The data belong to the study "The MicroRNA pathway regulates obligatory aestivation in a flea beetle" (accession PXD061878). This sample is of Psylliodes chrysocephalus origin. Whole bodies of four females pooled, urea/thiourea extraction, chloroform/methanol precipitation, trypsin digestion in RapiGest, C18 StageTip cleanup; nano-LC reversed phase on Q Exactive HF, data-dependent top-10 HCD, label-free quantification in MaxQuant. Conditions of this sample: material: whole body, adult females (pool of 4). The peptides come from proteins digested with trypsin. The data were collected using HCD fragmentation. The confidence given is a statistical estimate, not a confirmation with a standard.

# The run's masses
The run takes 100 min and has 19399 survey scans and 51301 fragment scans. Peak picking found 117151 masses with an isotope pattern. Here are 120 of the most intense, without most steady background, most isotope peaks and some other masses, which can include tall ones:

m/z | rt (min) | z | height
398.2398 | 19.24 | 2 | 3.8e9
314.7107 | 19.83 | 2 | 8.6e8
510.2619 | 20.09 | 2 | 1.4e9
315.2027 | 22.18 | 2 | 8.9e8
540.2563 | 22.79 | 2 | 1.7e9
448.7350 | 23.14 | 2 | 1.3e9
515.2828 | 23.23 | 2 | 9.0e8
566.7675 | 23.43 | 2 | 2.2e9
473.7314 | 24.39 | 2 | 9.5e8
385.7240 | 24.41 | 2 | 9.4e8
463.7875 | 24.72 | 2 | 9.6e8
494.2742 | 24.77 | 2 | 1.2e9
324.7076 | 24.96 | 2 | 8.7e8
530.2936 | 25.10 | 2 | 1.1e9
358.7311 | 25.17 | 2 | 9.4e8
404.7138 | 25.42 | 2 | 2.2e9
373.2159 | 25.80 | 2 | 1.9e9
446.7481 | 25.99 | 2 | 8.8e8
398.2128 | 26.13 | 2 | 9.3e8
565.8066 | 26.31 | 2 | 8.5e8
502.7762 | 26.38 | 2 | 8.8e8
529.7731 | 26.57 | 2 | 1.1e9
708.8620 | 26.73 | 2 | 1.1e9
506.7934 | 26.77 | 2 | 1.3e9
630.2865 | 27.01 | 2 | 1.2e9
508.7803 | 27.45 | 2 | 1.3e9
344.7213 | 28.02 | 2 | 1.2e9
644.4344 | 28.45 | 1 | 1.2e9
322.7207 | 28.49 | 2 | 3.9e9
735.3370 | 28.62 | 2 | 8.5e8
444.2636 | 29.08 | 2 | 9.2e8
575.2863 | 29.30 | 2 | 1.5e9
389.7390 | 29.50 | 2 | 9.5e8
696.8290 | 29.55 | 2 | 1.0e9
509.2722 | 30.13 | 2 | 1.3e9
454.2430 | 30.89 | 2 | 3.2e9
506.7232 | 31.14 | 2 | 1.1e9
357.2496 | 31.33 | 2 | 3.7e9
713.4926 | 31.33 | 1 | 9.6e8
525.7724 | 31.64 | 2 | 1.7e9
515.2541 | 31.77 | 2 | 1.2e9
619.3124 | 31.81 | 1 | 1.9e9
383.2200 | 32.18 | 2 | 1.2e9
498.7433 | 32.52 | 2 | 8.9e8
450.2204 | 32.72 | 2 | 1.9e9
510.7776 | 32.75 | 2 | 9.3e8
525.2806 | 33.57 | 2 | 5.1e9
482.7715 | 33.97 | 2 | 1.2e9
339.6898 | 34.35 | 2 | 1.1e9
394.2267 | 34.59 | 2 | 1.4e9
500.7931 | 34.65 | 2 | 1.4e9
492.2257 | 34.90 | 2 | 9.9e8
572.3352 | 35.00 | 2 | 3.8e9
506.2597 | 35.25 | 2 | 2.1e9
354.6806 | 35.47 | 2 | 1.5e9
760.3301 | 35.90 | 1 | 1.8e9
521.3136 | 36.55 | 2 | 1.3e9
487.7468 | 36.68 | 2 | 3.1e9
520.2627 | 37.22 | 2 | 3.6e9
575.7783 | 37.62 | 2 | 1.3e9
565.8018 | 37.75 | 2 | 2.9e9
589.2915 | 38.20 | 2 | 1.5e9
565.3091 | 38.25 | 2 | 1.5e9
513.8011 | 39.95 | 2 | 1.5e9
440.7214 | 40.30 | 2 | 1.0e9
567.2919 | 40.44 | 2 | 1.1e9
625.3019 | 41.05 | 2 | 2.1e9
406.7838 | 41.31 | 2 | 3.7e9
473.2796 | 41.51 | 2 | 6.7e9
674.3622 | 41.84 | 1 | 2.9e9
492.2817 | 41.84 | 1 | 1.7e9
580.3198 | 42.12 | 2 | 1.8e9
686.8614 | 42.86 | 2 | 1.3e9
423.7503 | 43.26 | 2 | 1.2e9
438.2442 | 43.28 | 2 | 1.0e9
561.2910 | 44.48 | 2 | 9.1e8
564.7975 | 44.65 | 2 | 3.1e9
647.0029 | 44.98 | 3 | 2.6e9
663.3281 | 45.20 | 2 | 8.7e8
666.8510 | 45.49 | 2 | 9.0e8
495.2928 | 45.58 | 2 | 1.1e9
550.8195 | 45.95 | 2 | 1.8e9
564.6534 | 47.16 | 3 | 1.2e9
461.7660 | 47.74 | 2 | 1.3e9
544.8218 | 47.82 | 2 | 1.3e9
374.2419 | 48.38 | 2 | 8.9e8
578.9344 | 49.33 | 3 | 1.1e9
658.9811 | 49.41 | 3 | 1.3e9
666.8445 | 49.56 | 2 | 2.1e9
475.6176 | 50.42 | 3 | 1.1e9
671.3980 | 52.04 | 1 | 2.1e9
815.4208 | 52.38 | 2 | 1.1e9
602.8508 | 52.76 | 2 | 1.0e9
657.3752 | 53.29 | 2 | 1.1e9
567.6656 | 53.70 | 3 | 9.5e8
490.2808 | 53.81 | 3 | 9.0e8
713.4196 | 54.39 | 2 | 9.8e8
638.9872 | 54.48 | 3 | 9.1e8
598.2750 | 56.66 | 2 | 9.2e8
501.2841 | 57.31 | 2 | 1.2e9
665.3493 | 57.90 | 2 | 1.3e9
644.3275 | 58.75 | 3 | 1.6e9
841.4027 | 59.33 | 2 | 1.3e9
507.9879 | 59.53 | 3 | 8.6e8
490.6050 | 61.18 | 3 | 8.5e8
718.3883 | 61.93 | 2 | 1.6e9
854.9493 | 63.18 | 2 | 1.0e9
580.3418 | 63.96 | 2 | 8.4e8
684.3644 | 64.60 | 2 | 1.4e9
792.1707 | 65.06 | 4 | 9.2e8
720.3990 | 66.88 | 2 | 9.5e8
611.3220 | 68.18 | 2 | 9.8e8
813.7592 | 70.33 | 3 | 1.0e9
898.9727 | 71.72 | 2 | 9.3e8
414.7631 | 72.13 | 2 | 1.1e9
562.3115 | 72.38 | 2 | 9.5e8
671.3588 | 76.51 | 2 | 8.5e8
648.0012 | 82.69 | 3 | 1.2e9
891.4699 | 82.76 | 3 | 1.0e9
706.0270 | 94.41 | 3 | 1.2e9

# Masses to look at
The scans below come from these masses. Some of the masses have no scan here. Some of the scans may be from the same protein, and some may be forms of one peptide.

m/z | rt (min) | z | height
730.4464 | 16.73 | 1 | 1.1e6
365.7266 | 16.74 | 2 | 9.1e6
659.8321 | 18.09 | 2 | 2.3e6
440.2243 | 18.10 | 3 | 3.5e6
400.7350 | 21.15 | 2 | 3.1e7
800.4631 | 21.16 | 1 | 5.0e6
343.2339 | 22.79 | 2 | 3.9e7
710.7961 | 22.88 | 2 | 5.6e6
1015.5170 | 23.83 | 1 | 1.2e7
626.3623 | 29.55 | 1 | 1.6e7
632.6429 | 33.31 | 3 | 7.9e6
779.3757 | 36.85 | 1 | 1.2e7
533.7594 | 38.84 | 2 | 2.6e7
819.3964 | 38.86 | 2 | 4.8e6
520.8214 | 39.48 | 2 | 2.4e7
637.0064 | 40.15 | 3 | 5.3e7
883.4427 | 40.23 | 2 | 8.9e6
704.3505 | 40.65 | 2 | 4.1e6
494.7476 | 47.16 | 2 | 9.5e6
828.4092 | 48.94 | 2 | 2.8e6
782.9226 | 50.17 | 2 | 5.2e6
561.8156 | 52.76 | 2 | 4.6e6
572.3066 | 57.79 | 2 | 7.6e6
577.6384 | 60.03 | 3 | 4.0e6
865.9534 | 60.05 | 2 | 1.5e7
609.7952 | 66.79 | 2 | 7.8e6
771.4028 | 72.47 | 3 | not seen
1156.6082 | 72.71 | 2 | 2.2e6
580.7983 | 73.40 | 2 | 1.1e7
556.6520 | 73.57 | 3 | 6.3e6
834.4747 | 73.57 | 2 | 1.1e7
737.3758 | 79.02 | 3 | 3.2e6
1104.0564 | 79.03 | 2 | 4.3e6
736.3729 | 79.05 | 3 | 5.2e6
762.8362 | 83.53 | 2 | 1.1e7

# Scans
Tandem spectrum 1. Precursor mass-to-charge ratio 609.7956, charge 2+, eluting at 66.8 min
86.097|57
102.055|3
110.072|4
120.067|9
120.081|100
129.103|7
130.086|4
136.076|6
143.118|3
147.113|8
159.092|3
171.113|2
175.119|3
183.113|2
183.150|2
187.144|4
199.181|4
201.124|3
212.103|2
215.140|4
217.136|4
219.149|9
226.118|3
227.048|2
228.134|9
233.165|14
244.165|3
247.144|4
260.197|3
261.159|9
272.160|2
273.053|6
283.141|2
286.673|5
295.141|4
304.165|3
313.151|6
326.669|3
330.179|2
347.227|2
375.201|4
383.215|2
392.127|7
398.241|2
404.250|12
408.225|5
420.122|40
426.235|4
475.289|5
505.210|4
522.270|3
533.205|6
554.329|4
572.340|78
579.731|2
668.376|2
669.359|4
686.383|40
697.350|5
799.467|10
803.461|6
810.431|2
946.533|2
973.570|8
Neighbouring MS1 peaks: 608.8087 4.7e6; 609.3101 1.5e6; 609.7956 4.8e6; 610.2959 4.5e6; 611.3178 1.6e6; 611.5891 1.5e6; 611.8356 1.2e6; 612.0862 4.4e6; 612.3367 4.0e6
Putative peptide: C(+39.99)EFLNPAGSIK [leaning]
Protein: cystathionine beta-synthase (PSYICH_LOCUS253, A0A9P0G437), if the peptide is right
Fragment matches: 120.081 = Imm-F, 572.340 = y6, 86.097 = Imm-L/I, 420.122 = b3, 686.383 = y7, 233.165 = int FL-CO, 404.250 = y4, 799.467 = y8, 228.134 = int LN, 261.159 = int FL, 147.113 = y1, 392.127 = a3, 129.103 = y1-H2O, 273.053 = b2, 533.205 = b4, 313.151 = int PAGS, 475.289 = y5, 286.673 = y6^2, 375.201 = int FLN, 426.235 = int PAGSI, 554.329 = y6-H2O, 505.210 = a4, 669.359 = y7-NH3, 130.086 = y1-NH3, 260.197 = y2, 102.055 = Imm-E, 226.118 = int PAG, 201.124 = int SI, 668.376 = y7-H2O, 347.227 = y3, 183.113 = int SI-H2O, 283.141 = int NPA, 212.103 = int NP, 946.533 = y9

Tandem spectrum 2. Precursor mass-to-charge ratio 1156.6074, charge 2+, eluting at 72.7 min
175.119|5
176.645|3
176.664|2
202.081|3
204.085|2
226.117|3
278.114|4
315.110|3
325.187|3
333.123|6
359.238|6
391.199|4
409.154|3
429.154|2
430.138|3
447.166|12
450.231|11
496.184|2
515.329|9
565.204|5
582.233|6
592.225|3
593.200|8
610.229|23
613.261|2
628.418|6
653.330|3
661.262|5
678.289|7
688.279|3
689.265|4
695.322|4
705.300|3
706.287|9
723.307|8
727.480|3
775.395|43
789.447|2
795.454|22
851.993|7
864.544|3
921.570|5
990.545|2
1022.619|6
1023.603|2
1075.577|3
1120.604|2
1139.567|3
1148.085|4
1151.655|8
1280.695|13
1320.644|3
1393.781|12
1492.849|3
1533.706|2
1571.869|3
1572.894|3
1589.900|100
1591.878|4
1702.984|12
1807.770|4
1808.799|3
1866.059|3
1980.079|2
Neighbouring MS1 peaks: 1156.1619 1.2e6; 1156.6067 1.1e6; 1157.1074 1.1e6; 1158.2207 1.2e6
Putative peptide: NSMNYLPVLEETGHVIGVAIR [confident]
Protein: cystathionine beta-synthase (PSYICH_LOCUS253, A0A9P0G437)
Fragment matches: 1589.900 = y15, 610.229 = b5, 795.454 = y15^2, 1280.695 = y12, 1702.984 = y16, 1393.781 = y13, 447.166 = b4, 706.287 = b6-NH3, 515.329 = y5, 593.200 = b5-NH3, 723.307 = b6, 1151.655 = y11, 851.993 = y16^2, 333.123 = b3, 1022.619 = y10, 359.238 = y3, 628.418 = y6, 582.233 = a5, 921.570 = y9, 175.119 = y1, 1148.085 = precursor-NH3^2, 391.199 = int NYL, 695.322 = a6, 278.114 = int NY, 727.480 = y7, 409.154 = int MNY, 1572.894 = y15-NH3, 202.081 = b2, 864.544 = y8, 705.300 = b6-H2O, 1866.059 = y17, 592.225 = b5-H2O, 430.138 = b4-NH3, 1492.849 = y14, 1571.869 = y15-H2O, 315.110 = b3-H2O, 990.545 = y18^2, 1980.079 = y18, 496.184 = int SMNY, 429.154 = b4-H2O

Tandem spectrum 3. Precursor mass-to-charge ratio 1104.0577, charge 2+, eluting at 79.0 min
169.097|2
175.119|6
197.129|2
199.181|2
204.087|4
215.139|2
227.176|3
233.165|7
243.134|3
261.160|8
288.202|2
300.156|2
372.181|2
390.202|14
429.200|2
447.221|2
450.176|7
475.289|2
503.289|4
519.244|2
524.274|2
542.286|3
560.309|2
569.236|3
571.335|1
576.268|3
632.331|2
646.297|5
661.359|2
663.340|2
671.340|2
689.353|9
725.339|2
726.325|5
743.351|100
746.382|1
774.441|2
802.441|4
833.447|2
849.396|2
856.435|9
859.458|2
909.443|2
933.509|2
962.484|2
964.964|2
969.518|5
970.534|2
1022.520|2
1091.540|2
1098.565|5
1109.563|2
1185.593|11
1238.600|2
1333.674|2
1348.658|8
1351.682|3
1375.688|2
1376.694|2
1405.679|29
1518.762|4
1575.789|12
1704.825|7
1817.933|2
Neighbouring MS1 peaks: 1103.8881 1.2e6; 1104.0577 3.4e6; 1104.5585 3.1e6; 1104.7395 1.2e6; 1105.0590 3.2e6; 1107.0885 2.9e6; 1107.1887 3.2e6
Putative peptide: FIEIEGIGYSELLPPVC(+57.02)DR [confident]
Protein: cystathionine beta-synthase (PSYICH_LOCUS253, A0A9P0G437)
Fragment matches: 743.351 = y6, 1405.679 = y12, 390.202 = b3, 1575.789 = y14, 1185.593 = y10, 856.435 = y7, 689.353 = b6, 1348.658 = y11, 261.160 = b2, 233.165 = a2, 450.176 = y3, 1704.825 = y15, 175.119 = y1, 646.297 = y5, 969.518 = y8, 1098.565 = y9, 726.325 = y6-NH3, 802.441 = b7, 1518.762 = y13, 503.289 = b4, 243.134 = int IE, 1351.682 = b12, 227.176 = int LL, 569.236 = int PPVC(+57.02)D, 725.339 = y6-H2O, 429.200 = int EIEG, 859.458 = b8, 300.156 = int IEG, 661.359 = a6, 774.441 = a7, 632.331 = b5, 1109.563 = b10, 197.129 = int PV, 671.340 = b6-H2O, 1238.600 = b11, 1022.520 = b9, 475.289 = a4, 1091.540 = b10-H2O, 215.139 = int IE-CO, 199.181 = int LL-CO, 1333.674 = b12-H2O

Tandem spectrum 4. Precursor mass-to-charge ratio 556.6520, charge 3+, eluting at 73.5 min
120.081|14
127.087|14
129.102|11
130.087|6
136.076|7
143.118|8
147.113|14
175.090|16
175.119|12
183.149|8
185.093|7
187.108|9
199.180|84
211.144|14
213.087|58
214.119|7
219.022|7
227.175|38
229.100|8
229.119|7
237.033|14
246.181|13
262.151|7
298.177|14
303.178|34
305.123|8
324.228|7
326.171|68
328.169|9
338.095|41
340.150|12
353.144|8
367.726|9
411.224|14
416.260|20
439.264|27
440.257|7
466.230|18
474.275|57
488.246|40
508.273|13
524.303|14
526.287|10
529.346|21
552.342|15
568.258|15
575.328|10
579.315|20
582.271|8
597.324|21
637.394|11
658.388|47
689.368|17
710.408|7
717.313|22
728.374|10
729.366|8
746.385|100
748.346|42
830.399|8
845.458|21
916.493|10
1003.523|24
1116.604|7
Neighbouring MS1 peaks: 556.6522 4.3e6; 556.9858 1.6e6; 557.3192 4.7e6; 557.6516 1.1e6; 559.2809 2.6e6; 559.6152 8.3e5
Putative peptide: ILPDILSAVGNTPMVK [confident]
Protein: cystathionine beta-synthase (PSYICH_LOCUS253, A0A9P0G437)
Fragment matches: 746.385 = y7, 199.180 = a2, 326.171 = int LPD, 474.275 = y4, 227.175 = b2, 1003.523 = y10, 597.324 = int PDILSA, 845.458 = y8, 689.368 = y6, 552.342 = b5, 147.113 = y1, 246.181 = y2, 129.102 = y1-H2O, 575.328 = y5, 916.493 = y9, 526.287 = int PDILS, 728.374 = y7-H2O, 328.169 = int PMV, 729.366 = y7-NH3, 324.228 = b3, 1116.604 = y11, 130.087 = y1-NH3

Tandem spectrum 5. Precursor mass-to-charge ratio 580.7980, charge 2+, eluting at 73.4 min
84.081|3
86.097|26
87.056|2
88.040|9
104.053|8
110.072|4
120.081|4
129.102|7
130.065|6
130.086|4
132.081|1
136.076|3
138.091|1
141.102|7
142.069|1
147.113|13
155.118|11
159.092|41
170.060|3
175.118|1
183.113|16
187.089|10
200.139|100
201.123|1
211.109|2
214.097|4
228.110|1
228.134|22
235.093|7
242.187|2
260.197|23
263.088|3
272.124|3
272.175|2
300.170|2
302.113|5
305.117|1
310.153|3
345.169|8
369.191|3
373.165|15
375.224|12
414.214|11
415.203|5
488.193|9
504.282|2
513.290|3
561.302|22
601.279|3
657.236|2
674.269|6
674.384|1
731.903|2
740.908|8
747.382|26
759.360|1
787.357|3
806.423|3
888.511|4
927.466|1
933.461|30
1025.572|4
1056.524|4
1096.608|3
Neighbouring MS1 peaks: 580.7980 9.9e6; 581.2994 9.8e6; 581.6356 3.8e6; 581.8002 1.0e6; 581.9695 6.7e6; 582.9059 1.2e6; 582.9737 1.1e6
Putative peptide: NLWWWDIK [confident]
Protein: cystathionine beta-synthase (PSYICH_LOCUS253, A0A9P0G437)
Fragment matches: 200.139 = a2, 159.092 = Imm-W, 933.461 = y6, 86.097 = Imm-L/I, 747.382 = y5, 260.197 = y2, 228.134 = b2, 561.302 = y4, 373.165 = int WW, 147.113 = y1, 375.224 = y3, 414.214 = b3, 88.040 = Imm-D, 488.193 = int WWD, 345.169 = int WW-CO, 129.102 = y1-H2O, 674.269 = int WWWD, 302.113 = int WD, 130.086 = y1-NH3, 601.279 = int WWDI, 84.081 = Imm-K-NH3, 87.056 = a1, 300.170 = int LW, 272.175 = int LW-CO, 242.187 = y2-H2O, 211.109 = b2-NH3
Another precursor seems to contribute: MMAAELAHTLLSLGER/3 at m/z 581.63, with 175.118 = y1, 263.088 = b2, 674.384 = y6, 888.511 = y8, 1025.572 = y9, 1096.608 = y10

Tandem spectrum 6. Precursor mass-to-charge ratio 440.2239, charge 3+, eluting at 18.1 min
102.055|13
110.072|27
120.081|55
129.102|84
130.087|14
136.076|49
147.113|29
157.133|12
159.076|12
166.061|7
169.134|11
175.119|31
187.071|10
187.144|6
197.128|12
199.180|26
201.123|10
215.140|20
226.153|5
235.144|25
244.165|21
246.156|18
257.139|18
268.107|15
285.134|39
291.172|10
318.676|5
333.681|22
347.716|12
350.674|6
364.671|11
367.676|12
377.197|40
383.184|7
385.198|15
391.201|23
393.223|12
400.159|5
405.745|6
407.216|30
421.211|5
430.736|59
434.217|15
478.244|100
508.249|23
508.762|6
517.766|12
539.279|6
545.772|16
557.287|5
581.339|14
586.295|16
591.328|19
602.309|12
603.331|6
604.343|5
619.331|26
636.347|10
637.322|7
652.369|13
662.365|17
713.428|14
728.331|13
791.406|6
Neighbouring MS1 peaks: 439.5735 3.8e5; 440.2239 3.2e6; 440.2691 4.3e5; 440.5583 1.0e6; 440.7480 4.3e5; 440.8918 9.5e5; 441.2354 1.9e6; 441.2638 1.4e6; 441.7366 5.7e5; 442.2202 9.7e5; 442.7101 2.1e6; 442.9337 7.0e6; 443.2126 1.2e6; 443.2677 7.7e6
Putative peptide: FHDKEALTMAR [confident]
Protein: cystathionine beta-synthase (PSYICH_LOCUS253, A0A9P0G437)
Fragment matches: 478.244 = y4, 120.081 = Imm-F, 377.197 = y3, 285.134 = b2, 175.119 = y1, 110.072 = Imm-H, 391.201 = y10^3, 591.328 = y5, 257.139 = a2, 246.156 = y2, 662.365 = y6, 586.295 = y10^2, 434.217 = precursor-H2O^3, 728.331 = b6, 102.055 = Imm-E, 517.766 = y9^2, 364.671 = b6^2, 791.406 = y7, 508.762 = y9-H2O^2, 400.159 = b3, 421.211 = b7^2

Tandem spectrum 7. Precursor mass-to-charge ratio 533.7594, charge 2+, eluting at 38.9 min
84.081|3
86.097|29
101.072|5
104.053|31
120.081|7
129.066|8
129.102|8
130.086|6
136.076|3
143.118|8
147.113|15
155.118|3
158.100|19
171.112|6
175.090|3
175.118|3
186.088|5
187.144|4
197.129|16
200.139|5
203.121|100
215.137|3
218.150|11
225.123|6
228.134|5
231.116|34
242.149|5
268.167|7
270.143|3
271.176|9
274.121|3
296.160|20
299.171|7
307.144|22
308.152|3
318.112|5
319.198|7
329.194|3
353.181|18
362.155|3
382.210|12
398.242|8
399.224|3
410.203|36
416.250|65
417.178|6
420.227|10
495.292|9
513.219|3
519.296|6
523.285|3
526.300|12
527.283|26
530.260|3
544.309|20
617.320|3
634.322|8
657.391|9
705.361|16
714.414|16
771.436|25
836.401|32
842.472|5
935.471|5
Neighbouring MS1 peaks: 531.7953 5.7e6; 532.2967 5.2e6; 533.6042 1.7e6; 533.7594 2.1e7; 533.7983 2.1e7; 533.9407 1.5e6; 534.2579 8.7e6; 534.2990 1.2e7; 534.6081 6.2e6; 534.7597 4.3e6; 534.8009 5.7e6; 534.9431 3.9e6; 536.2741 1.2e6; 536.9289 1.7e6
Putative peptide: MVMADVLC(+57.02)K [confident]
Protein: Cytosol aminopeptidase domain-containing protein (PSYICH_LOCUS10985, A0A9P0D4G5)
Fragment matches: 203.121 = a2, 231.116 = b2, 836.401 = y7, 104.053 = Imm-M, 86.097 = Imm-L/I, 307.144 = y2, 353.181 = y6^2, 705.361 = y6, 147.113 = y1, 420.227 = y3, 634.322 = y5, 129.102 = y1-H2O, 519.296 = y4, 130.086 = y1-NH3, 417.178 = int VMAD, 935.471 = y8, 318.112 = int MAD, 84.081 = Imm-K-NH3, 362.155 = b3, 274.121 = int LC(+57.02), 399.224 = int ADVL

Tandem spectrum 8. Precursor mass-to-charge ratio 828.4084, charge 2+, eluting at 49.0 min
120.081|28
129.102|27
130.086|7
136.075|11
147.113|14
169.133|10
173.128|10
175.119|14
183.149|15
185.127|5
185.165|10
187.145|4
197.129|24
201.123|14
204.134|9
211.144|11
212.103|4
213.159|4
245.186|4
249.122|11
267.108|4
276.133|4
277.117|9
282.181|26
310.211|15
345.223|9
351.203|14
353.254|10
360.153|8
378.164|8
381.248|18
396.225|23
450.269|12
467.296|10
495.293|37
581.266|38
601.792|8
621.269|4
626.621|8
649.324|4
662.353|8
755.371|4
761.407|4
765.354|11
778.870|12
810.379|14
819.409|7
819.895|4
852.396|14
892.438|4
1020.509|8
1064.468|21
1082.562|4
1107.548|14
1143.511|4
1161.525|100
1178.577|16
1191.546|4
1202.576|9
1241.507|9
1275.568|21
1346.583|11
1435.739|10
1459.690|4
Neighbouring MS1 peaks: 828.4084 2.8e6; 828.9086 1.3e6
Putative peptide: VPLANPPDSPEGMFGK [confident]
Protein: cystathionine beta-synthase (PSYICH_LOCUS253, A0A9P0G437)
Fragment matches: 1161.525 = y11, 581.266 = y11^2, 495.293 = b5, 120.081 = Imm-F, 129.102 = y1-H2O, 282.181 = int PLA, 197.129 = b2, 396.225 = int PLAN, 1275.568 = y12, 1064.468 = y10, 381.248 = b4, 183.149 = int PL-CO, 310.211 = b3, 351.203 = y3, 852.396 = y8, 147.113 = y1, 778.870 = y15^2, 765.354 = y7, 211.144 = int PL, 169.133 = a2, 353.254 = a4, 467.296 = a5, 204.134 = y2, 819.409 = precursor-H2O^2, 130.086 = y1-NH3, 185.127 = int LA, 1143.511 = y11-H2O, 1459.690 = y14, 819.895 = precursor-NH3^2, 212.103 = int NP

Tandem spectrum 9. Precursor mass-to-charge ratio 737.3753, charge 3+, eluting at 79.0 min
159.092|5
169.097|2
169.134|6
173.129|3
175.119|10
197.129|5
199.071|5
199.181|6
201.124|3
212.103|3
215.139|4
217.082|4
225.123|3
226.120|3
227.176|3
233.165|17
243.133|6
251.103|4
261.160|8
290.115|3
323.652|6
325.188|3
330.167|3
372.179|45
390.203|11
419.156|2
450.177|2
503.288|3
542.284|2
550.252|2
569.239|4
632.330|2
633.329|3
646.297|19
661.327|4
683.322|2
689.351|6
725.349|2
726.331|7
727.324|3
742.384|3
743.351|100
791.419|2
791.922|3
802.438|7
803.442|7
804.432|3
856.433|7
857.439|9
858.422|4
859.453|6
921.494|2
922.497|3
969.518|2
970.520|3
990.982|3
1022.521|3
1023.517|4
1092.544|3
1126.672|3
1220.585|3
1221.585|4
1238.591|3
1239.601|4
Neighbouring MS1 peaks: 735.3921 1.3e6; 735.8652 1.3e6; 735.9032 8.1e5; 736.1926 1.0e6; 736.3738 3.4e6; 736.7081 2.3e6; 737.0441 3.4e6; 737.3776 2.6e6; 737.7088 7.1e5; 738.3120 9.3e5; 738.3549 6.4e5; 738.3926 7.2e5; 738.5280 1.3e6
Putative peptide: FIEIEGIGYSELLPPVC(+57.02)DR at M+3 [confident]
Protein: cystathionine beta-synthase (PSYICH_LOCUS253, A0A9P0G437)
Fragment matches: 743.351 = y6, 372.179 = y6^2, 646.297 = y5, 233.165 = a2, 390.203 = b3, 175.119 = y1, 857.439 = y7 13C, 261.160 = b2, 856.433 = y7, 803.442 = b7 13C, 802.438 = b7, 726.331 = y6-NH3, 243.133 = int IE, 199.181 = int LL-CO, 689.351 = b6, 323.652 = y5^2, 859.453 = b8, 169.134 = int PV-CO, 197.129 = int PV, 569.239 = int PPVC(+57.02)D, 1239.601 = b11 13C, 217.082 = y3-NH3^2, 215.139 = int IE-CO, 1221.585 = b11-H2O 13C, 251.103 = int YS, 1023.517 = b9 13C, 225.123 = int IE-H2O, 503.288 = b4, 633.329 = b5 13C, 970.520 = y8 13C, 330.167 = int SEL, 227.176 = int LL, 1022.521 = b9, 1238.591 = b11, 1220.585 = b11-H2O, 632.330 = b5, 450.177 = y3, 969.518 = y8

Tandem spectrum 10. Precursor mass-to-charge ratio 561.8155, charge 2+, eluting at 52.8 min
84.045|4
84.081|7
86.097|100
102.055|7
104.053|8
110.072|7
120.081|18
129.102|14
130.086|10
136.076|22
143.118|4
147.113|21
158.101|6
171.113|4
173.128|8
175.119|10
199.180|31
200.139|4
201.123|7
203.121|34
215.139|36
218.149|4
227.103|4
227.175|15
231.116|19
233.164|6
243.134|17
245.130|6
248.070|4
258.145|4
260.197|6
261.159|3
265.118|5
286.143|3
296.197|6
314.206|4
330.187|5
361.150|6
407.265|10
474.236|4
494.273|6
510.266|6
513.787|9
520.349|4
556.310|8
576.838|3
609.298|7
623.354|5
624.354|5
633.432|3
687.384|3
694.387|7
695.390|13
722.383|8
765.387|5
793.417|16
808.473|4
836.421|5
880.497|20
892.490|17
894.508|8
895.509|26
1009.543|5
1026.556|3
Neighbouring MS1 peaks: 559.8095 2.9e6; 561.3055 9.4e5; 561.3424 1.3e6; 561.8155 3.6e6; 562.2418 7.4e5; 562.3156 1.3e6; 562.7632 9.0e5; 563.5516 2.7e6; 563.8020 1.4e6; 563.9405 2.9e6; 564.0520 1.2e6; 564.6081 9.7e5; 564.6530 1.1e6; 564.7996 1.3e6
Putative peptide: LESC(+57.02)IIFLK [confident]
Protein: C-CAP/cofactor C-like domain-containing protein (PSYICH_LOCUS424, A0A9P0CDC1)
Fragment matches: 86.097 = Imm-L/I, 215.139 = a2, 147.113 = y1, 880.497 = y7, 120.081 = Imm-F, 243.134 = b2, 129.102 = y1-H2O, 130.086 = y1-NH3, 407.265 = y3, 102.055 = Imm-E, 84.081 = Imm-K-NH3, 260.197 = y2, 1009.543 = y8, 520.349 = y4, 84.045 = Imm-E-H2O, 474.236 = int SC(+57.02)II, 633.432 = y5

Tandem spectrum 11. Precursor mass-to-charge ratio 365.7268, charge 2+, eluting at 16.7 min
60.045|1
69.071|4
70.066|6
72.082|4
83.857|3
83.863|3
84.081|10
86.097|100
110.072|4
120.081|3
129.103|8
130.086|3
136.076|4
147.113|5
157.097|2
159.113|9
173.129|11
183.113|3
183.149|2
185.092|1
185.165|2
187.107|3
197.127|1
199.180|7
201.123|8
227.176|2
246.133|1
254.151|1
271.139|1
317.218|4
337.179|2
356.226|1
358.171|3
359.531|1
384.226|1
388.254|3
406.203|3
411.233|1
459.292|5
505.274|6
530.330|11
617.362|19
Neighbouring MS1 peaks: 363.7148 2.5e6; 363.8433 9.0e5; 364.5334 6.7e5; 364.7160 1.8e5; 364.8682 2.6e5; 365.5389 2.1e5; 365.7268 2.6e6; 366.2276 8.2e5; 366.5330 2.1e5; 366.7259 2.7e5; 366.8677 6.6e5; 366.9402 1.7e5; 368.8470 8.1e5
Putative peptide: ISAAAGIK [confident]
Protein: Cytosol aminopeptidase domain-containing protein (PSYICH_LOCUS10985, A0A9P0D4G5)
Fragment matches: 86.097 = Imm-L/I, 617.362 = y7, 530.330 = y6, 173.129 = a2, 84.081 = Imm-K-NH3, 129.103 = y1-H2O, 201.123 = b2, 147.113 = y1, 459.292 = y5, 317.218 = y3, 183.113 = b2-H2O, 388.254 = y4, 130.086 = y1-NH3, 60.045 = Imm-S, 271.139 = int AAAG, 254.151 = b3-H2O

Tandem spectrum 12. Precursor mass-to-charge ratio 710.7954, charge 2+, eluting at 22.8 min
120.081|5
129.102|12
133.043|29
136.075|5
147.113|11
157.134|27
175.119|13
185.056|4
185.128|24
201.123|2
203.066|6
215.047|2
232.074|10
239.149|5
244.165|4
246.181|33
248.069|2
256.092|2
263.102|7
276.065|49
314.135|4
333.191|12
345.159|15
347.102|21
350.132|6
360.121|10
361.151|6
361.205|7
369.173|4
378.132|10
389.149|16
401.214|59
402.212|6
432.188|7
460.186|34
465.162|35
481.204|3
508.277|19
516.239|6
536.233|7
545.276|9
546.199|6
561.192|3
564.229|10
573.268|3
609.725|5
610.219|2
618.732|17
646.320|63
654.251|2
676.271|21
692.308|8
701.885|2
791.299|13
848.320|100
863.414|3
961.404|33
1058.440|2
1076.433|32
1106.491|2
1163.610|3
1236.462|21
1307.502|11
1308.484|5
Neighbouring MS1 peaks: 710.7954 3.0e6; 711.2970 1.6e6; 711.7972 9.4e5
Putative peptide: IAC(+57.02)DIGDC(+57.02)DPER [confident]
Protein: Cytosol aminopeptidase domain-containing protein (PSYICH_LOCUS10985, A0A9P0D4G5)
Fragment matches: 848.320 = y7, 401.214 = y3, 276.065 = int C(+57.02)D, 460.186 = b4, 961.404 = y8, 1076.433 = y9, 133.043 = Imm-C(cam), 157.134 = a2, 185.128 = b2, 1236.462 = y10, 347.102 = int AC(+57.02)D, 676.271 = y5, 618.732 = y10^2, 389.149 = int C(+57.02)DI, 345.159 = b3, 175.119 = y1, 791.299 = y6, 1307.502 = y11, 232.074 = int AC(+57.02), 545.276 = a5, 432.188 = a4, 516.239 = y4, 609.725 = y10-H2O^2, 481.204 = y8^2, 573.268 = b5, 654.251 = y11^2, 610.219 = y10-NH3^2, 248.069 = int C(+57.02)D-CO

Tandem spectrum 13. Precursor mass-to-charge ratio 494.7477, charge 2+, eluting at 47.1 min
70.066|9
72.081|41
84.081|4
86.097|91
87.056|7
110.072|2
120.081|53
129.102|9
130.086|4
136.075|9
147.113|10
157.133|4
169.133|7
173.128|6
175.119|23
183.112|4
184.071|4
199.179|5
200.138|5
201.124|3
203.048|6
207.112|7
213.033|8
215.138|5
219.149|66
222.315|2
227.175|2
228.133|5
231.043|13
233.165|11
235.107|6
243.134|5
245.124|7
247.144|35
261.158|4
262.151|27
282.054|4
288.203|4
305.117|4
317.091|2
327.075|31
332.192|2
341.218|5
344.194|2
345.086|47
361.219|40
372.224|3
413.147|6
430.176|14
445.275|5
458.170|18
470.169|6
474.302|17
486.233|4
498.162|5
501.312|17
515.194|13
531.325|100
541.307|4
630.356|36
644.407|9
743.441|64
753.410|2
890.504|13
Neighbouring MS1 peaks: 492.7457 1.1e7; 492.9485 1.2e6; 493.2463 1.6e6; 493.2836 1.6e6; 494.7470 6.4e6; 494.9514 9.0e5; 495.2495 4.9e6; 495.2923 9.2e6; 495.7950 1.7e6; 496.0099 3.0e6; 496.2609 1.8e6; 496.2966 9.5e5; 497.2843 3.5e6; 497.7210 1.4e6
Putative peptide: C(+39.99)SNLGLVSR [leaning]
Protein: cystathionine beta-synthase (PSYICH_LOCUS253, A0A9P0G437), if the peptide is right
Fragment matches: 531.325 = y5, 86.097 = Imm-L/I, 345.086 = b3, 72.081 = Imm-V, 361.219 = y3, 327.075 = b3-H2O, 262.151 = y2, 175.119 = y1, 458.170 = b4, 474.302 = y4, 430.176 = a4, 515.194 = b5, 231.043 = b2, 644.407 = y6, 213.033 = b2-H2O, 87.056 = Imm-N, 245.124 = y2-NH3, 203.048 = a2, 498.162 = b5-NH3, 200.138 = int NL-CO, 228.133 = int NL, 486.233 = precursor-NH3^2, 317.091 = a3, 344.194 = y3-NH3

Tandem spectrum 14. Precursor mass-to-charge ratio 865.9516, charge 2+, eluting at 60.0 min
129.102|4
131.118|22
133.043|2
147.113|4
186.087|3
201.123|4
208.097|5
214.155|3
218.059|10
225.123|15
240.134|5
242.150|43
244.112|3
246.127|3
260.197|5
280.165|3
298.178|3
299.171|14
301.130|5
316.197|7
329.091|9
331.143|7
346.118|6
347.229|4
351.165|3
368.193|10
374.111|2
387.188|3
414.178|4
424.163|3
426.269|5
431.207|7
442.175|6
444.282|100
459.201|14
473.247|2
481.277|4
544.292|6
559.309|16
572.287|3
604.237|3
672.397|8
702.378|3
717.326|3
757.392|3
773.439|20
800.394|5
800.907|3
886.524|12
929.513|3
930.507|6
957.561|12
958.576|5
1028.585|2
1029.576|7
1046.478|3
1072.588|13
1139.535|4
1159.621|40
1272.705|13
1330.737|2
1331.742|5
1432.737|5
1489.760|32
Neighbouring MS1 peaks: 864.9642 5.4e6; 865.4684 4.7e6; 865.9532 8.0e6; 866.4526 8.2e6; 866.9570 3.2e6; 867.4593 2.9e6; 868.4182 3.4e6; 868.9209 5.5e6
Putative peptide: LQGC(+57.02)ISDALTLDPSLK [confident]
Protein: Cytosol aminopeptidase domain-containing protein (PSYICH_LOCUS10985, A0A9P0D4G5)
Fragment matches: 444.282 = y4, 242.150 = b2, 1159.621 = y11, 1489.760 = y14, 773.439 = y7, 559.309 = y5, 225.123 = b2-NH3, 459.201 = b4, 299.171 = b3, 1272.705 = y12, 1072.588 = y10, 957.561 = y9, 886.524 = y8, 218.059 = int GC(+57.02), 672.397 = y6, 331.143 = int GC(+57.02)I, 431.207 = a4, 346.118 = int QGC(+57.02), 442.175 = b4-NH3, 544.292 = a5, 426.269 = y4-H2O, 260.197 = y2, 1432.737 = y13, 147.113 = y1, 201.123 = int IS, 347.229 = y3, 129.102 = y1-H2O, 572.287 = b5, 280.165 = int PSL-H2O, 214.155 = a2, 298.178 = int PSL, 186.087 = int QG, 387.188 = int ISDA, 133.043 = Imm-C(cam)

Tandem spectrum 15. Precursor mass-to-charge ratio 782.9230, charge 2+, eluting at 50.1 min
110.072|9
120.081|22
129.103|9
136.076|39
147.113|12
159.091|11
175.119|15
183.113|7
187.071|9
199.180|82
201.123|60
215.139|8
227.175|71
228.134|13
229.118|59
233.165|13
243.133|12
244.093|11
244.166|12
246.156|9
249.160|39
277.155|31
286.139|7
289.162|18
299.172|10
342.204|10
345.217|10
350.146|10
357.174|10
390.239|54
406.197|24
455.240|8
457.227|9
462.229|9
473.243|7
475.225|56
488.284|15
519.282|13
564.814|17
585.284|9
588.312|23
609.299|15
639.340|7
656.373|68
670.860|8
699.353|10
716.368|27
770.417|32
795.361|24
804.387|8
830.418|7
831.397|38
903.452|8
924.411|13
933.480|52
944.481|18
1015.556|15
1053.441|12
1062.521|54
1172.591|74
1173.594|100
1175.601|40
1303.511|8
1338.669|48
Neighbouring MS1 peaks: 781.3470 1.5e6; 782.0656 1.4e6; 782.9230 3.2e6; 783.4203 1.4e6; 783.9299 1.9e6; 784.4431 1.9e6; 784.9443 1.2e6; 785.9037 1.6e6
Putative peptide: IIYLEYNPAGNGIK [confident]
Protein: Cytosol aminopeptidase domain-containing protein (PSYICH_LOCUS10985, A0A9P0D4G5)
Fragment matches: 199.180 = a2, 227.175 = b2, 656.373 = y7, 390.239 = b3, 1062.521 = y10, 933.480 = y9, 1338.669 = y12, 1175.601 = y11, 136.076 = Imm-Y, 770.417 = y8, 406.197 = int YLE, 588.312 = y11^2, 488.284 = y5, 519.282 = int IYLE, 147.113 = y1, 129.103 = y1-H2O, 639.340 = y7-NH3

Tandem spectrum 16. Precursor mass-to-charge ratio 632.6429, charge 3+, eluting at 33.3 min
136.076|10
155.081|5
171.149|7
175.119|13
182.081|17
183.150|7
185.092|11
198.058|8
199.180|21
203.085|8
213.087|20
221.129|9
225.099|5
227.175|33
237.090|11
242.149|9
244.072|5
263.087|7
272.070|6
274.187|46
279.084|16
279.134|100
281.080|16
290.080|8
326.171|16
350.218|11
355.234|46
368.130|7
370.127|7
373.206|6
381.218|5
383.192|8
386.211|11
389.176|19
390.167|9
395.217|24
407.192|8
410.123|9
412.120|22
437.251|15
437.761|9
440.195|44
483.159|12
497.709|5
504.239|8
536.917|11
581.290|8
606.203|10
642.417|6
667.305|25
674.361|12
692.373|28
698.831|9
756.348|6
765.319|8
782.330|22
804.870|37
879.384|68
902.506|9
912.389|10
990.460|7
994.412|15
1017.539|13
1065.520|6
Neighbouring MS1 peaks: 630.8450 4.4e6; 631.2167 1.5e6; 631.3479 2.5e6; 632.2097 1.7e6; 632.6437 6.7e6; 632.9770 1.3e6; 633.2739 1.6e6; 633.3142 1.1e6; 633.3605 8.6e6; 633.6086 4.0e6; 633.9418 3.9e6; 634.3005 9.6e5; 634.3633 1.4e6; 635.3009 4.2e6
Putative peptide: LVHSPTGPIDPDYDDVR [confident]
Protein: Cytosol aminopeptidase domain-containing protein (PSYICH_LOCUS10985, A0A9P0D4G5)
Fragment matches: 879.384 = y7, 274.187 = y2, 440.195 = y7^2, 692.373 = b7, 667.305 = y5, 395.217 = b8^2, 782.330 = y6, 326.171 = int PID, 994.412 = y8, 437.251 = b4, 1017.539 = b10, 175.119 = y1, 674.361 = b7-H2O, 350.218 = b3, 386.211 = b8-H2O^2, 136.076 = Imm-Y, 606.203 = int PDYDD, 902.506 = b9, 383.192 = int GPID, 581.290 = int PTGPID, 504.239 = y4, 497.709 = y8^2

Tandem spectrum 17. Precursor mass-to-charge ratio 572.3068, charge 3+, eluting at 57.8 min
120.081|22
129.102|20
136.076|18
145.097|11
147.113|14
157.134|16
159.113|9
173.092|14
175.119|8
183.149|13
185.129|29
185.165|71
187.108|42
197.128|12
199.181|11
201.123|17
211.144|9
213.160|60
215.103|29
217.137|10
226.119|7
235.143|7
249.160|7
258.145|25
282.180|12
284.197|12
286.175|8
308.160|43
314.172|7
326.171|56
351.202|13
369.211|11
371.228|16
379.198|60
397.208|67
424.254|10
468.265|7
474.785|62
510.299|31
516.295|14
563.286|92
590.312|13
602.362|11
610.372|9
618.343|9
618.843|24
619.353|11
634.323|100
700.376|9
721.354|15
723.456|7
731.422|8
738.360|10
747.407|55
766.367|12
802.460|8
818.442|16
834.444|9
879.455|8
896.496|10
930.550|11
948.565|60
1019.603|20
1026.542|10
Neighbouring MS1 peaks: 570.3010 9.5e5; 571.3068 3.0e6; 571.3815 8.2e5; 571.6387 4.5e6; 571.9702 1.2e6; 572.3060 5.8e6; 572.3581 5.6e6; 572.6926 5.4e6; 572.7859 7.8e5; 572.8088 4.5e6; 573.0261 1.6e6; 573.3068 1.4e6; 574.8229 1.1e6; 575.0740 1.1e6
Putative peptide: GHQGPAAFLIMASGLDK at M+2 [tentative]
Protein: Cytosol aminopeptidase domain-containing protein (PSYICH_LOCUS10985, A0A9P0D4G5), if the peptide is right
Fragment matches: 618.843 = y12^2, 120.081 = Imm-F, 129.102 = y1-H2O, 721.354 = y7, 147.113 = y1, 590.312 = y6, 766.367 = b8, 834.444 = y8, 879.455 = b9

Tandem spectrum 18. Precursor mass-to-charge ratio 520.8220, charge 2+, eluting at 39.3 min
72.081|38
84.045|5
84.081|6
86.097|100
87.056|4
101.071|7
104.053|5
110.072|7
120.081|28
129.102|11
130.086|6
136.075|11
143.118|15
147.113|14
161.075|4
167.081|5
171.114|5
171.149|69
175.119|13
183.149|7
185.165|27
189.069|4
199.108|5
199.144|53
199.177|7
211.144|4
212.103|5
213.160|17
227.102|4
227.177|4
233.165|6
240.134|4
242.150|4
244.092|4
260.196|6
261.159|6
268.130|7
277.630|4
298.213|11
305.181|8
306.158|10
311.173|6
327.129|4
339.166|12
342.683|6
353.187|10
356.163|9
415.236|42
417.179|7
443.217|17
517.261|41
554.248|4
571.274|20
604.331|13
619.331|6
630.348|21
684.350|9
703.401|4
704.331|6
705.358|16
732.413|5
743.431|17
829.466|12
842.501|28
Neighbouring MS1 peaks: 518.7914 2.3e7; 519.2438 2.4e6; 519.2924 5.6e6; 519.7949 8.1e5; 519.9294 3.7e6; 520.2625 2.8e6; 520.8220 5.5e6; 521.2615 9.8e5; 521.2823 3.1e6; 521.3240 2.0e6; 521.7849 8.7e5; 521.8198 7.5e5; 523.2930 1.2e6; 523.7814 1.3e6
Putative peptide: VVVLLPDGTK [confident]
Protein: cystathionine beta-synthase (PSYICH_LOCUS253, A0A9P0G437)
Fragment matches: 86.097 = Imm-L/I, 171.149 = a2, 199.144 = b2, 517.261 = y5, 72.081 = Imm-V, 842.501 = y8, 185.165 = int VL-CO, 630.348 = y6, 743.431 = y7, 213.160 = int VL, 147.113 = y1, 129.102 = y1-H2O, 298.213 = b3, 305.181 = y3, 183.149 = int LP-CO, 84.081 = Imm-K-NH3, 130.086 = y1-NH3, 227.177 = int LL, 211.144 = int LP

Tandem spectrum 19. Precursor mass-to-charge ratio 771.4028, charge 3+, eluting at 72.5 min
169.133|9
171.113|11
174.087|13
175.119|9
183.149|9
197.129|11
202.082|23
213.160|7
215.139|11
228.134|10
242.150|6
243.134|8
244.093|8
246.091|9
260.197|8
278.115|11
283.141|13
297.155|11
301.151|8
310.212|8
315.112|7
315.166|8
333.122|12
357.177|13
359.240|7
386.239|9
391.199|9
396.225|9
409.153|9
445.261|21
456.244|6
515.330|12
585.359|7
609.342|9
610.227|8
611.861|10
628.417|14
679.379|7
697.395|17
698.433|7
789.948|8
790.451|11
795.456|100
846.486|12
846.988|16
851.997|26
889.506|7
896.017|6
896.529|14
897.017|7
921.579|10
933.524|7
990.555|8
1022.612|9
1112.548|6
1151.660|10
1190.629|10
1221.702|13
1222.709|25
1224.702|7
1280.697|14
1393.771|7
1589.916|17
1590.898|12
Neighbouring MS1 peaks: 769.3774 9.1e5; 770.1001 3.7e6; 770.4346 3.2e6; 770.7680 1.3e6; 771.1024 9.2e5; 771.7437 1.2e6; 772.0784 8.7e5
The same neutral mass as scan 2, in a different charge state and at about the same time. Recurring here: that scan's y10, y11, y12, y13, y15, y15^2, y16^2 and y18^2.
Putative peptide: NSMNYLPVLEETGHVIGVAIR [fairly confident]
Protein: cystathionine beta-synthase (PSYICH_LOCUS253, A0A9P0G437)
Fragment matches: 795.456 = y15^2, 851.997 = y16^2, 202.082 = b2, 1589.916 = y15, 697.395 = y13^2, 628.417 = y6, 1280.697 = y12, 174.087 = a2, 333.122 = b3, 515.330 = y5, 197.129 = int PV, 278.115 = int NY, 171.113 = int IG, 215.139 = int LE-CO, 1151.660 = y11, 228.134 = int GVA, 1022.612 = y10, 169.133 = int PV-CO, 391.199 = int NYL, 175.119 = y1, 246.091 = int MN, 409.153 = int MNY, 990.555 = y18^2, 610.227 = b5, 243.134 = int LE, 310.212 = int LPV, 1393.771 = y13, 315.112 = b3-H2O, 933.524 = y17^2, 359.240 = y3, 213.160 = int VL

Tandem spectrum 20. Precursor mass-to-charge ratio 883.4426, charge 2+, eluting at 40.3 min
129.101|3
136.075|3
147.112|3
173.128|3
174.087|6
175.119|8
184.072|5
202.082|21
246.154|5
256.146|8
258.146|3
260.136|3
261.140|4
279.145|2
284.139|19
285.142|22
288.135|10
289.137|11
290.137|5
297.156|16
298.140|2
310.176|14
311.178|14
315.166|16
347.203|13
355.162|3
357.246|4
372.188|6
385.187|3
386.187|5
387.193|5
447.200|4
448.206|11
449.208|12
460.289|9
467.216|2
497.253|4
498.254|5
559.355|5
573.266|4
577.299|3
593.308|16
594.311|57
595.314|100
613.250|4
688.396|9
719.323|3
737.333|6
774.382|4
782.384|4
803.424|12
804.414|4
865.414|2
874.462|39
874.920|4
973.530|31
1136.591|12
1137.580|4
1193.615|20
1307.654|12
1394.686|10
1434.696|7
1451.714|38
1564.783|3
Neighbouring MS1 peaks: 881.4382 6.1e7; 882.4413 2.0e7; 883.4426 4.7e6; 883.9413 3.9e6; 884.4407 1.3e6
Putative peptide: NSIGSNGYVADEVITAR [confident]
Protein: Cytosol aminopeptidase domain-containing protein (PSYICH_LOCUS10985, A0A9P0D4G5)
Fragment matches: 874.462 = y8, 1451.714 = y14, 973.530 = y9, 202.082 = b2, 1193.615 = y11, 297.156 = b3-H2O, 315.166 = b3, 347.203 = y3, 803.424 = y7, 1136.591 = y10, 1307.654 = y12, 1394.686 = y13, 688.396 = y6, 460.289 = y4, 175.119 = y1, 1434.696 = y14-NH3, 372.188 = b4, 174.087 = a2, 559.355 = y5, 184.072 = b2-H2O, 246.154 = y2, 573.266 = b6, 613.250 = b7-NH3, 774.382 = y15-NH3^2, 874.920 = precursor-NH3^2, 136.075 = Imm-Y, 258.146 = int SIG, 355.162 = b4-NH3, 1564.783 = y15, 298.140 = b3-NH3

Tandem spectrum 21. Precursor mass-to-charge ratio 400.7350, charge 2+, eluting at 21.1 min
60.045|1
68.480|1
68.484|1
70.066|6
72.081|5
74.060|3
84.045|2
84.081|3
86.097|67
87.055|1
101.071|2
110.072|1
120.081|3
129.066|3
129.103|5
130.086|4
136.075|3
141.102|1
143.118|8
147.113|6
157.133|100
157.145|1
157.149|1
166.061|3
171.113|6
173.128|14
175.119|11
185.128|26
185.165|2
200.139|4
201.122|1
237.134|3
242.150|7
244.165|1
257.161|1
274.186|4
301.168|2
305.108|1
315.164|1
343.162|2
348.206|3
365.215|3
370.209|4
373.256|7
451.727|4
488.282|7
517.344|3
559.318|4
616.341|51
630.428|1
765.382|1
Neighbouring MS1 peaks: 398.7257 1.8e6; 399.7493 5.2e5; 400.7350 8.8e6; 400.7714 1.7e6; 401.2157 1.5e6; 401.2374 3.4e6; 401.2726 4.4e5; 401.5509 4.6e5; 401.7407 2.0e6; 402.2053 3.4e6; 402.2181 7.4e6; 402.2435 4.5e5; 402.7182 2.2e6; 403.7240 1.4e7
Putative peptide: ALGADVVR [confident]
Protein: cystathionine beta-synthase (PSYICH_LOCUS253, A0A9P0G437)
Fragment matches: 157.133 = a2, 86.097 = Imm-L/I, 616.341 = y6, 185.128 = b2, 175.119 = y1, 143.118 = int LG-CO, 242.150 = b3, 373.256 = y3, 488.282 = y4, 171.113 = int LG, 72.081 = Imm-V, 274.186 = y2, 559.318 = y5, 365.215 = y7^2, 129.066 = int GA, 343.162 = int GADV, 101.071 = int GA-CO, 257.161 = y2-NH3

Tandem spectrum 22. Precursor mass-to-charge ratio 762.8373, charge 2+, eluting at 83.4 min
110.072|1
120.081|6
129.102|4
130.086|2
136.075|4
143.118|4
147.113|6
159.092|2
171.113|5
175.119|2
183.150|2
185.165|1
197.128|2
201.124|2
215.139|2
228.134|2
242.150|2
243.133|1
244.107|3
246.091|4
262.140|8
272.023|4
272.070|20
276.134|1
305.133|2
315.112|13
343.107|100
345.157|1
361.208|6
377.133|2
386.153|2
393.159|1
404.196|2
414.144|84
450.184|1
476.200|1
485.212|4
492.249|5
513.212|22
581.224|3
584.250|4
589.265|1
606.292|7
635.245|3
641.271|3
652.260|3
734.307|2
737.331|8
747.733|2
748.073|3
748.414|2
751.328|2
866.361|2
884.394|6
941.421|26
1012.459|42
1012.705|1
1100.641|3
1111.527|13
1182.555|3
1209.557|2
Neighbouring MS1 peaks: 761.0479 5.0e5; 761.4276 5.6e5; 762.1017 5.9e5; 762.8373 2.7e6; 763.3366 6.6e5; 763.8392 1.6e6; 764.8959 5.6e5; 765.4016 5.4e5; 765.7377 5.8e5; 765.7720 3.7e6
Putative peptide: C(+39.99)GAAAVAGFMNMVDK [leaning]
Protein: Cytosol aminopeptidase domain-containing protein (PSYICH_LOCUS10985, A0A9P0D4G5), if the peptide is right
Fragment matches: 343.107 = b4, 414.144 = b5, 1012.459 = y9, 941.421 = y8, 513.212 = b6, 272.070 = b3, 1111.527 = y10, 315.112 = a4, 737.331 = y6, 262.140 = y2, 606.292 = y5, 361.208 = y3, 147.113 = y1, 120.081 = Imm-F, 884.394 = y7, 492.249 = y4, 171.113 = int AV, 143.118 = int AV-CO, 246.091 = int MN, 584.250 = b7, 129.102 = y1-H2O, 1182.555 = y11, 641.271 = b8, 242.150 = int AAV, 228.134 = int VAG, 130.086 = y1-NH3, 377.133 = int MNM, 589.265 = y5-NH3, 276.134 = int AGF, 393.159 = int FMN, 345.157 = int NMV, 476.200 = int MNMV, 450.184 = int GFMN

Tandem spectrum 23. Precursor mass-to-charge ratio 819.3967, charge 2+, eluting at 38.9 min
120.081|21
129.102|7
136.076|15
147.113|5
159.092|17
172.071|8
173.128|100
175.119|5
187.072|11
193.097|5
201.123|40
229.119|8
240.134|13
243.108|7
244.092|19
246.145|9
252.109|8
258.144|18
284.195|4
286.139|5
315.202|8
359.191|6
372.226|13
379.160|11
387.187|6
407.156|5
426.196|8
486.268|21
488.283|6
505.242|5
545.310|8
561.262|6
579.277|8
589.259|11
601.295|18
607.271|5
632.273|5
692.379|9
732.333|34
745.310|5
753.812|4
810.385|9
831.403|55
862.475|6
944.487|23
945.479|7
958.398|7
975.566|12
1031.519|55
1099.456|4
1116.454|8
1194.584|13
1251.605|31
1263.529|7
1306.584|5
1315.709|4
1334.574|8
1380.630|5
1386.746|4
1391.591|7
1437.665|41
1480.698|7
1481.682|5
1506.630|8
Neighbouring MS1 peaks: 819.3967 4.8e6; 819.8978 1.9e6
Putative peptide: TVGEGYSIVMDNGPAK [confident]
Protein: Cytosol aminopeptidase domain-containing protein (PSYICH_LOCUS10985, A0A9P0D4G5)
Fragment matches: 173.128 = a2, 1031.519 = y10, 831.403 = y8, 1437.665 = y14, 201.123 = b2, 732.333 = y7, 1251.605 = y12, 944.487 = y9, 486.268 = y5, 244.092 = int GEG, 601.295 = y6, 258.144 = b3, 136.076 = Imm-Y, 1194.584 = y11, 240.134 = b3-H2O, 372.226 = y4, 589.259 = b6-H2O, 187.072 = int GE, 810.385 = precursor-H2O^2, 172.071 = int NG, 315.202 = y3, 426.196 = b5-H2O, 579.277 = a6, 129.102 = y1-H2O, 359.191 = a4, 387.187 = b4, 147.113 = y1, 607.271 = b6, 286.139 = int VGE, 407.156 = int GEGY

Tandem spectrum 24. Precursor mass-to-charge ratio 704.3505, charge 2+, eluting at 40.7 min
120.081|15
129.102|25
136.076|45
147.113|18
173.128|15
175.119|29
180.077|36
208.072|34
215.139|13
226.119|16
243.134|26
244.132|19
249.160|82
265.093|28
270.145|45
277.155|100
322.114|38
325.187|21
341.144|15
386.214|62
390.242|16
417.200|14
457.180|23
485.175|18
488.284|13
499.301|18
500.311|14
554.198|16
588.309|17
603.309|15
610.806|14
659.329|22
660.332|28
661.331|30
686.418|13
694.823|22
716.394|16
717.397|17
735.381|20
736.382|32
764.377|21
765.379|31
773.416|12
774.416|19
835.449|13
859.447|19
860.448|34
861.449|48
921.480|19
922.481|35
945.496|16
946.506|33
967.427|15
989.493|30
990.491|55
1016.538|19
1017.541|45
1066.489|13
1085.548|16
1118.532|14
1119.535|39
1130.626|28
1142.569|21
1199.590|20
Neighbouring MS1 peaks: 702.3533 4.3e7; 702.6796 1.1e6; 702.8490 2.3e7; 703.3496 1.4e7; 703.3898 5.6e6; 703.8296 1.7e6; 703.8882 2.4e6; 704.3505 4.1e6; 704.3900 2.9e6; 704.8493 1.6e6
Putative peptide: SSLEESLC(+57.02)LPNR at M+3 [fairly confident]
Protein: cystathionine beta-synthase (PSYICH_LOCUS253, A0A9P0G437)
Fragment matches: 386.214 = y3, 861.449 = y7 13C2, 270.145 = b3-H2O, 860.448 = y7 13C, 661.331 = y5 13C2, 175.119 = y1, 660.332 = y5 13C, 659.329 = y5, 859.447 = y7, 499.301 = y4, 417.200 = b4

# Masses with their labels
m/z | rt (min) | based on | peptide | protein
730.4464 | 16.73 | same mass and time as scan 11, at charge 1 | ISAAAGIK | Cytosol aminopeptidase domain-containing protein (A0A9P0D4G5)
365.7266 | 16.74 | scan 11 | ISAAAGIK | Cytosol aminopeptidase domain-containing protein (A0A9P0D4G5)
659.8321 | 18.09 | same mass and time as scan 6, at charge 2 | FHDKEALTMAR | cystathionine beta-synthase (A0A9P0G437)
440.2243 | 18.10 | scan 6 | FHDKEALTMAR | cystathionine beta-synthase (A0A9P0G437)
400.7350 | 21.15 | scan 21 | ALGADVVR | cystathionine beta-synthase (A0A9P0G437)
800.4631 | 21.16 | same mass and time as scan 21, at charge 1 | ALGADVVR | cystathionine beta-synthase (A0A9P0G437)
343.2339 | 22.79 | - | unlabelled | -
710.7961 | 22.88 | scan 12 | IAC(+57.02)DIGDC(+57.02)DPER | Cytosol aminopeptidase domain-containing protein (A0A9P0D4G5)
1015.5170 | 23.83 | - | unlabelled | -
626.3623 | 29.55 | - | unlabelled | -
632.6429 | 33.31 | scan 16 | LVHSPTGPIDPDYDDVR | Cytosol aminopeptidase domain-containing protein (A0A9P0D4G5)
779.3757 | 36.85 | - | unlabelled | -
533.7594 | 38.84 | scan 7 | MVMADVLC(+57.02)K | Cytosol aminopeptidase domain-containing protein (A0A9P0D4G5)
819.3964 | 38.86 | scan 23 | TVGEGYSIVMDNGPAK | Cytosol aminopeptidase domain-containing protein (A0A9P0D4G5)
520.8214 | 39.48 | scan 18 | VVVLLPDGTK | cystathionine beta-synthase (A0A9P0G437)
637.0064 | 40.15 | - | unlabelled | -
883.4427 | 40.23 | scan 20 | NSIGSNGYVADEVITAR | Cytosol aminopeptidase domain-containing protein (A0A9P0D4G5)
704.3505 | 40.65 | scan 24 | SSLEESLC(+57.02)LPNR at M+3 | cystathionine beta-synthase (A0A9P0G437)
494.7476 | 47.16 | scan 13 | C(+39.99)SNLGLVSR (uncertain) | cystathionine beta-synthase (A0A9P0G437), if the peptide is right
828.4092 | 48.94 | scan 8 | VPLANPPDSPEGMFGK | cystathionine beta-synthase (A0A9P0G437)
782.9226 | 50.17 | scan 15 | IIYLEYNPAGNGIK | Cytosol aminopeptidase domain-containing protein (A0A9P0D4G5)
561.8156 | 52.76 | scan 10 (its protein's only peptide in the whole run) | LESC(+57.02)IIFLK | C-CAP/cofactor C-like domain-containing protein (A0A9P0CDC1) (rests on one peptide)
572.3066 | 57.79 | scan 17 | GHQGPAAFLIMASGLDK at M+2 (only a guess) | Cytosol aminopeptidase domain-containing protein (A0A9P0D4G5), if the peptide is right
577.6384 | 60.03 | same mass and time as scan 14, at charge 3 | LQGC(+57.02)ISDALTLDPSLK | Cytosol aminopeptidase domain-containing protein (A0A9P0D4G5)
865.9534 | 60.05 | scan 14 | LQGC(+57.02)ISDALTLDPSLK | Cytosol aminopeptidase domain-containing protein (A0A9P0D4G5)
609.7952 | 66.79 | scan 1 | C(+39.99)EFLNPAGSIK (uncertain) | cystathionine beta-synthase (A0A9P0G437), if the peptide is right
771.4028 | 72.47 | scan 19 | NSMNYLPVLEETGHVIGVAIR | cystathionine beta-synthase (A0A9P0G437)
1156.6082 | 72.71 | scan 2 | NSMNYLPVLEETGHVIGVAIR | cystathionine beta-synthase (A0A9P0G437)
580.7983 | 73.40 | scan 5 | NLWWWDIK | cystathionine beta-synthase (A0A9P0G437)
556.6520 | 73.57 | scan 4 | ILPDILSAVGNTPMVK | cystathionine beta-synthase (A0A9P0G437)
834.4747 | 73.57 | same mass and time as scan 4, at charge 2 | ILPDILSAVGNTPMVK | cystathionine beta-synthase (A0A9P0G437)
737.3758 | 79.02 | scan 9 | FIEIEGIGYSELLPPVC(+57.02)DR at M+3 | cystathionine beta-synthase (A0A9P0G437)
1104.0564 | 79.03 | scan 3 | FIEIEGIGYSELLPPVC(+57.02)DR | cystathionine beta-synthase (A0A9P0G437)
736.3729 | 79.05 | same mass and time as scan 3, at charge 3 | FIEIEGIGYSELLPPVC(+57.02)DR | cystathionine beta-synthase (A0A9P0G437)
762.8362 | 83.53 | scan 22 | C(+39.99)GAAAVAGFMNMVDK (uncertain) | Cytosol aminopeptidase domain-containing protein (A0A9P0D4G5), if the peptide is right

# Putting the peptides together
- Scans 2, 3, 4, 5, 6, 8, 9, 18, 19, 21 and 24: 9 peptides of cystathionine beta-synthase (PSYICH_LOCUS253, A0A9P0G437). These scans cover residues 6-17, 47-62, 154-177, 271-289, 298-308, 344-353, 378-385 and 413-433 of its 512 residues. Scans 1 and 13 may belong here too.
- Scans 7, 11, 12, 14, 15, 16, 20 and 23: 8 peptides of Cytosol aminopeptidase domain-containing protein (PSYICH_LOCUS10985, A0A9P0D4G5). These scans cover residues 110-125, 140-156, 160-167, 248-259, 313-326, 390-406, 422-430 and 456-471 of its 583 residues. Scans 17 and 22 may belong here too.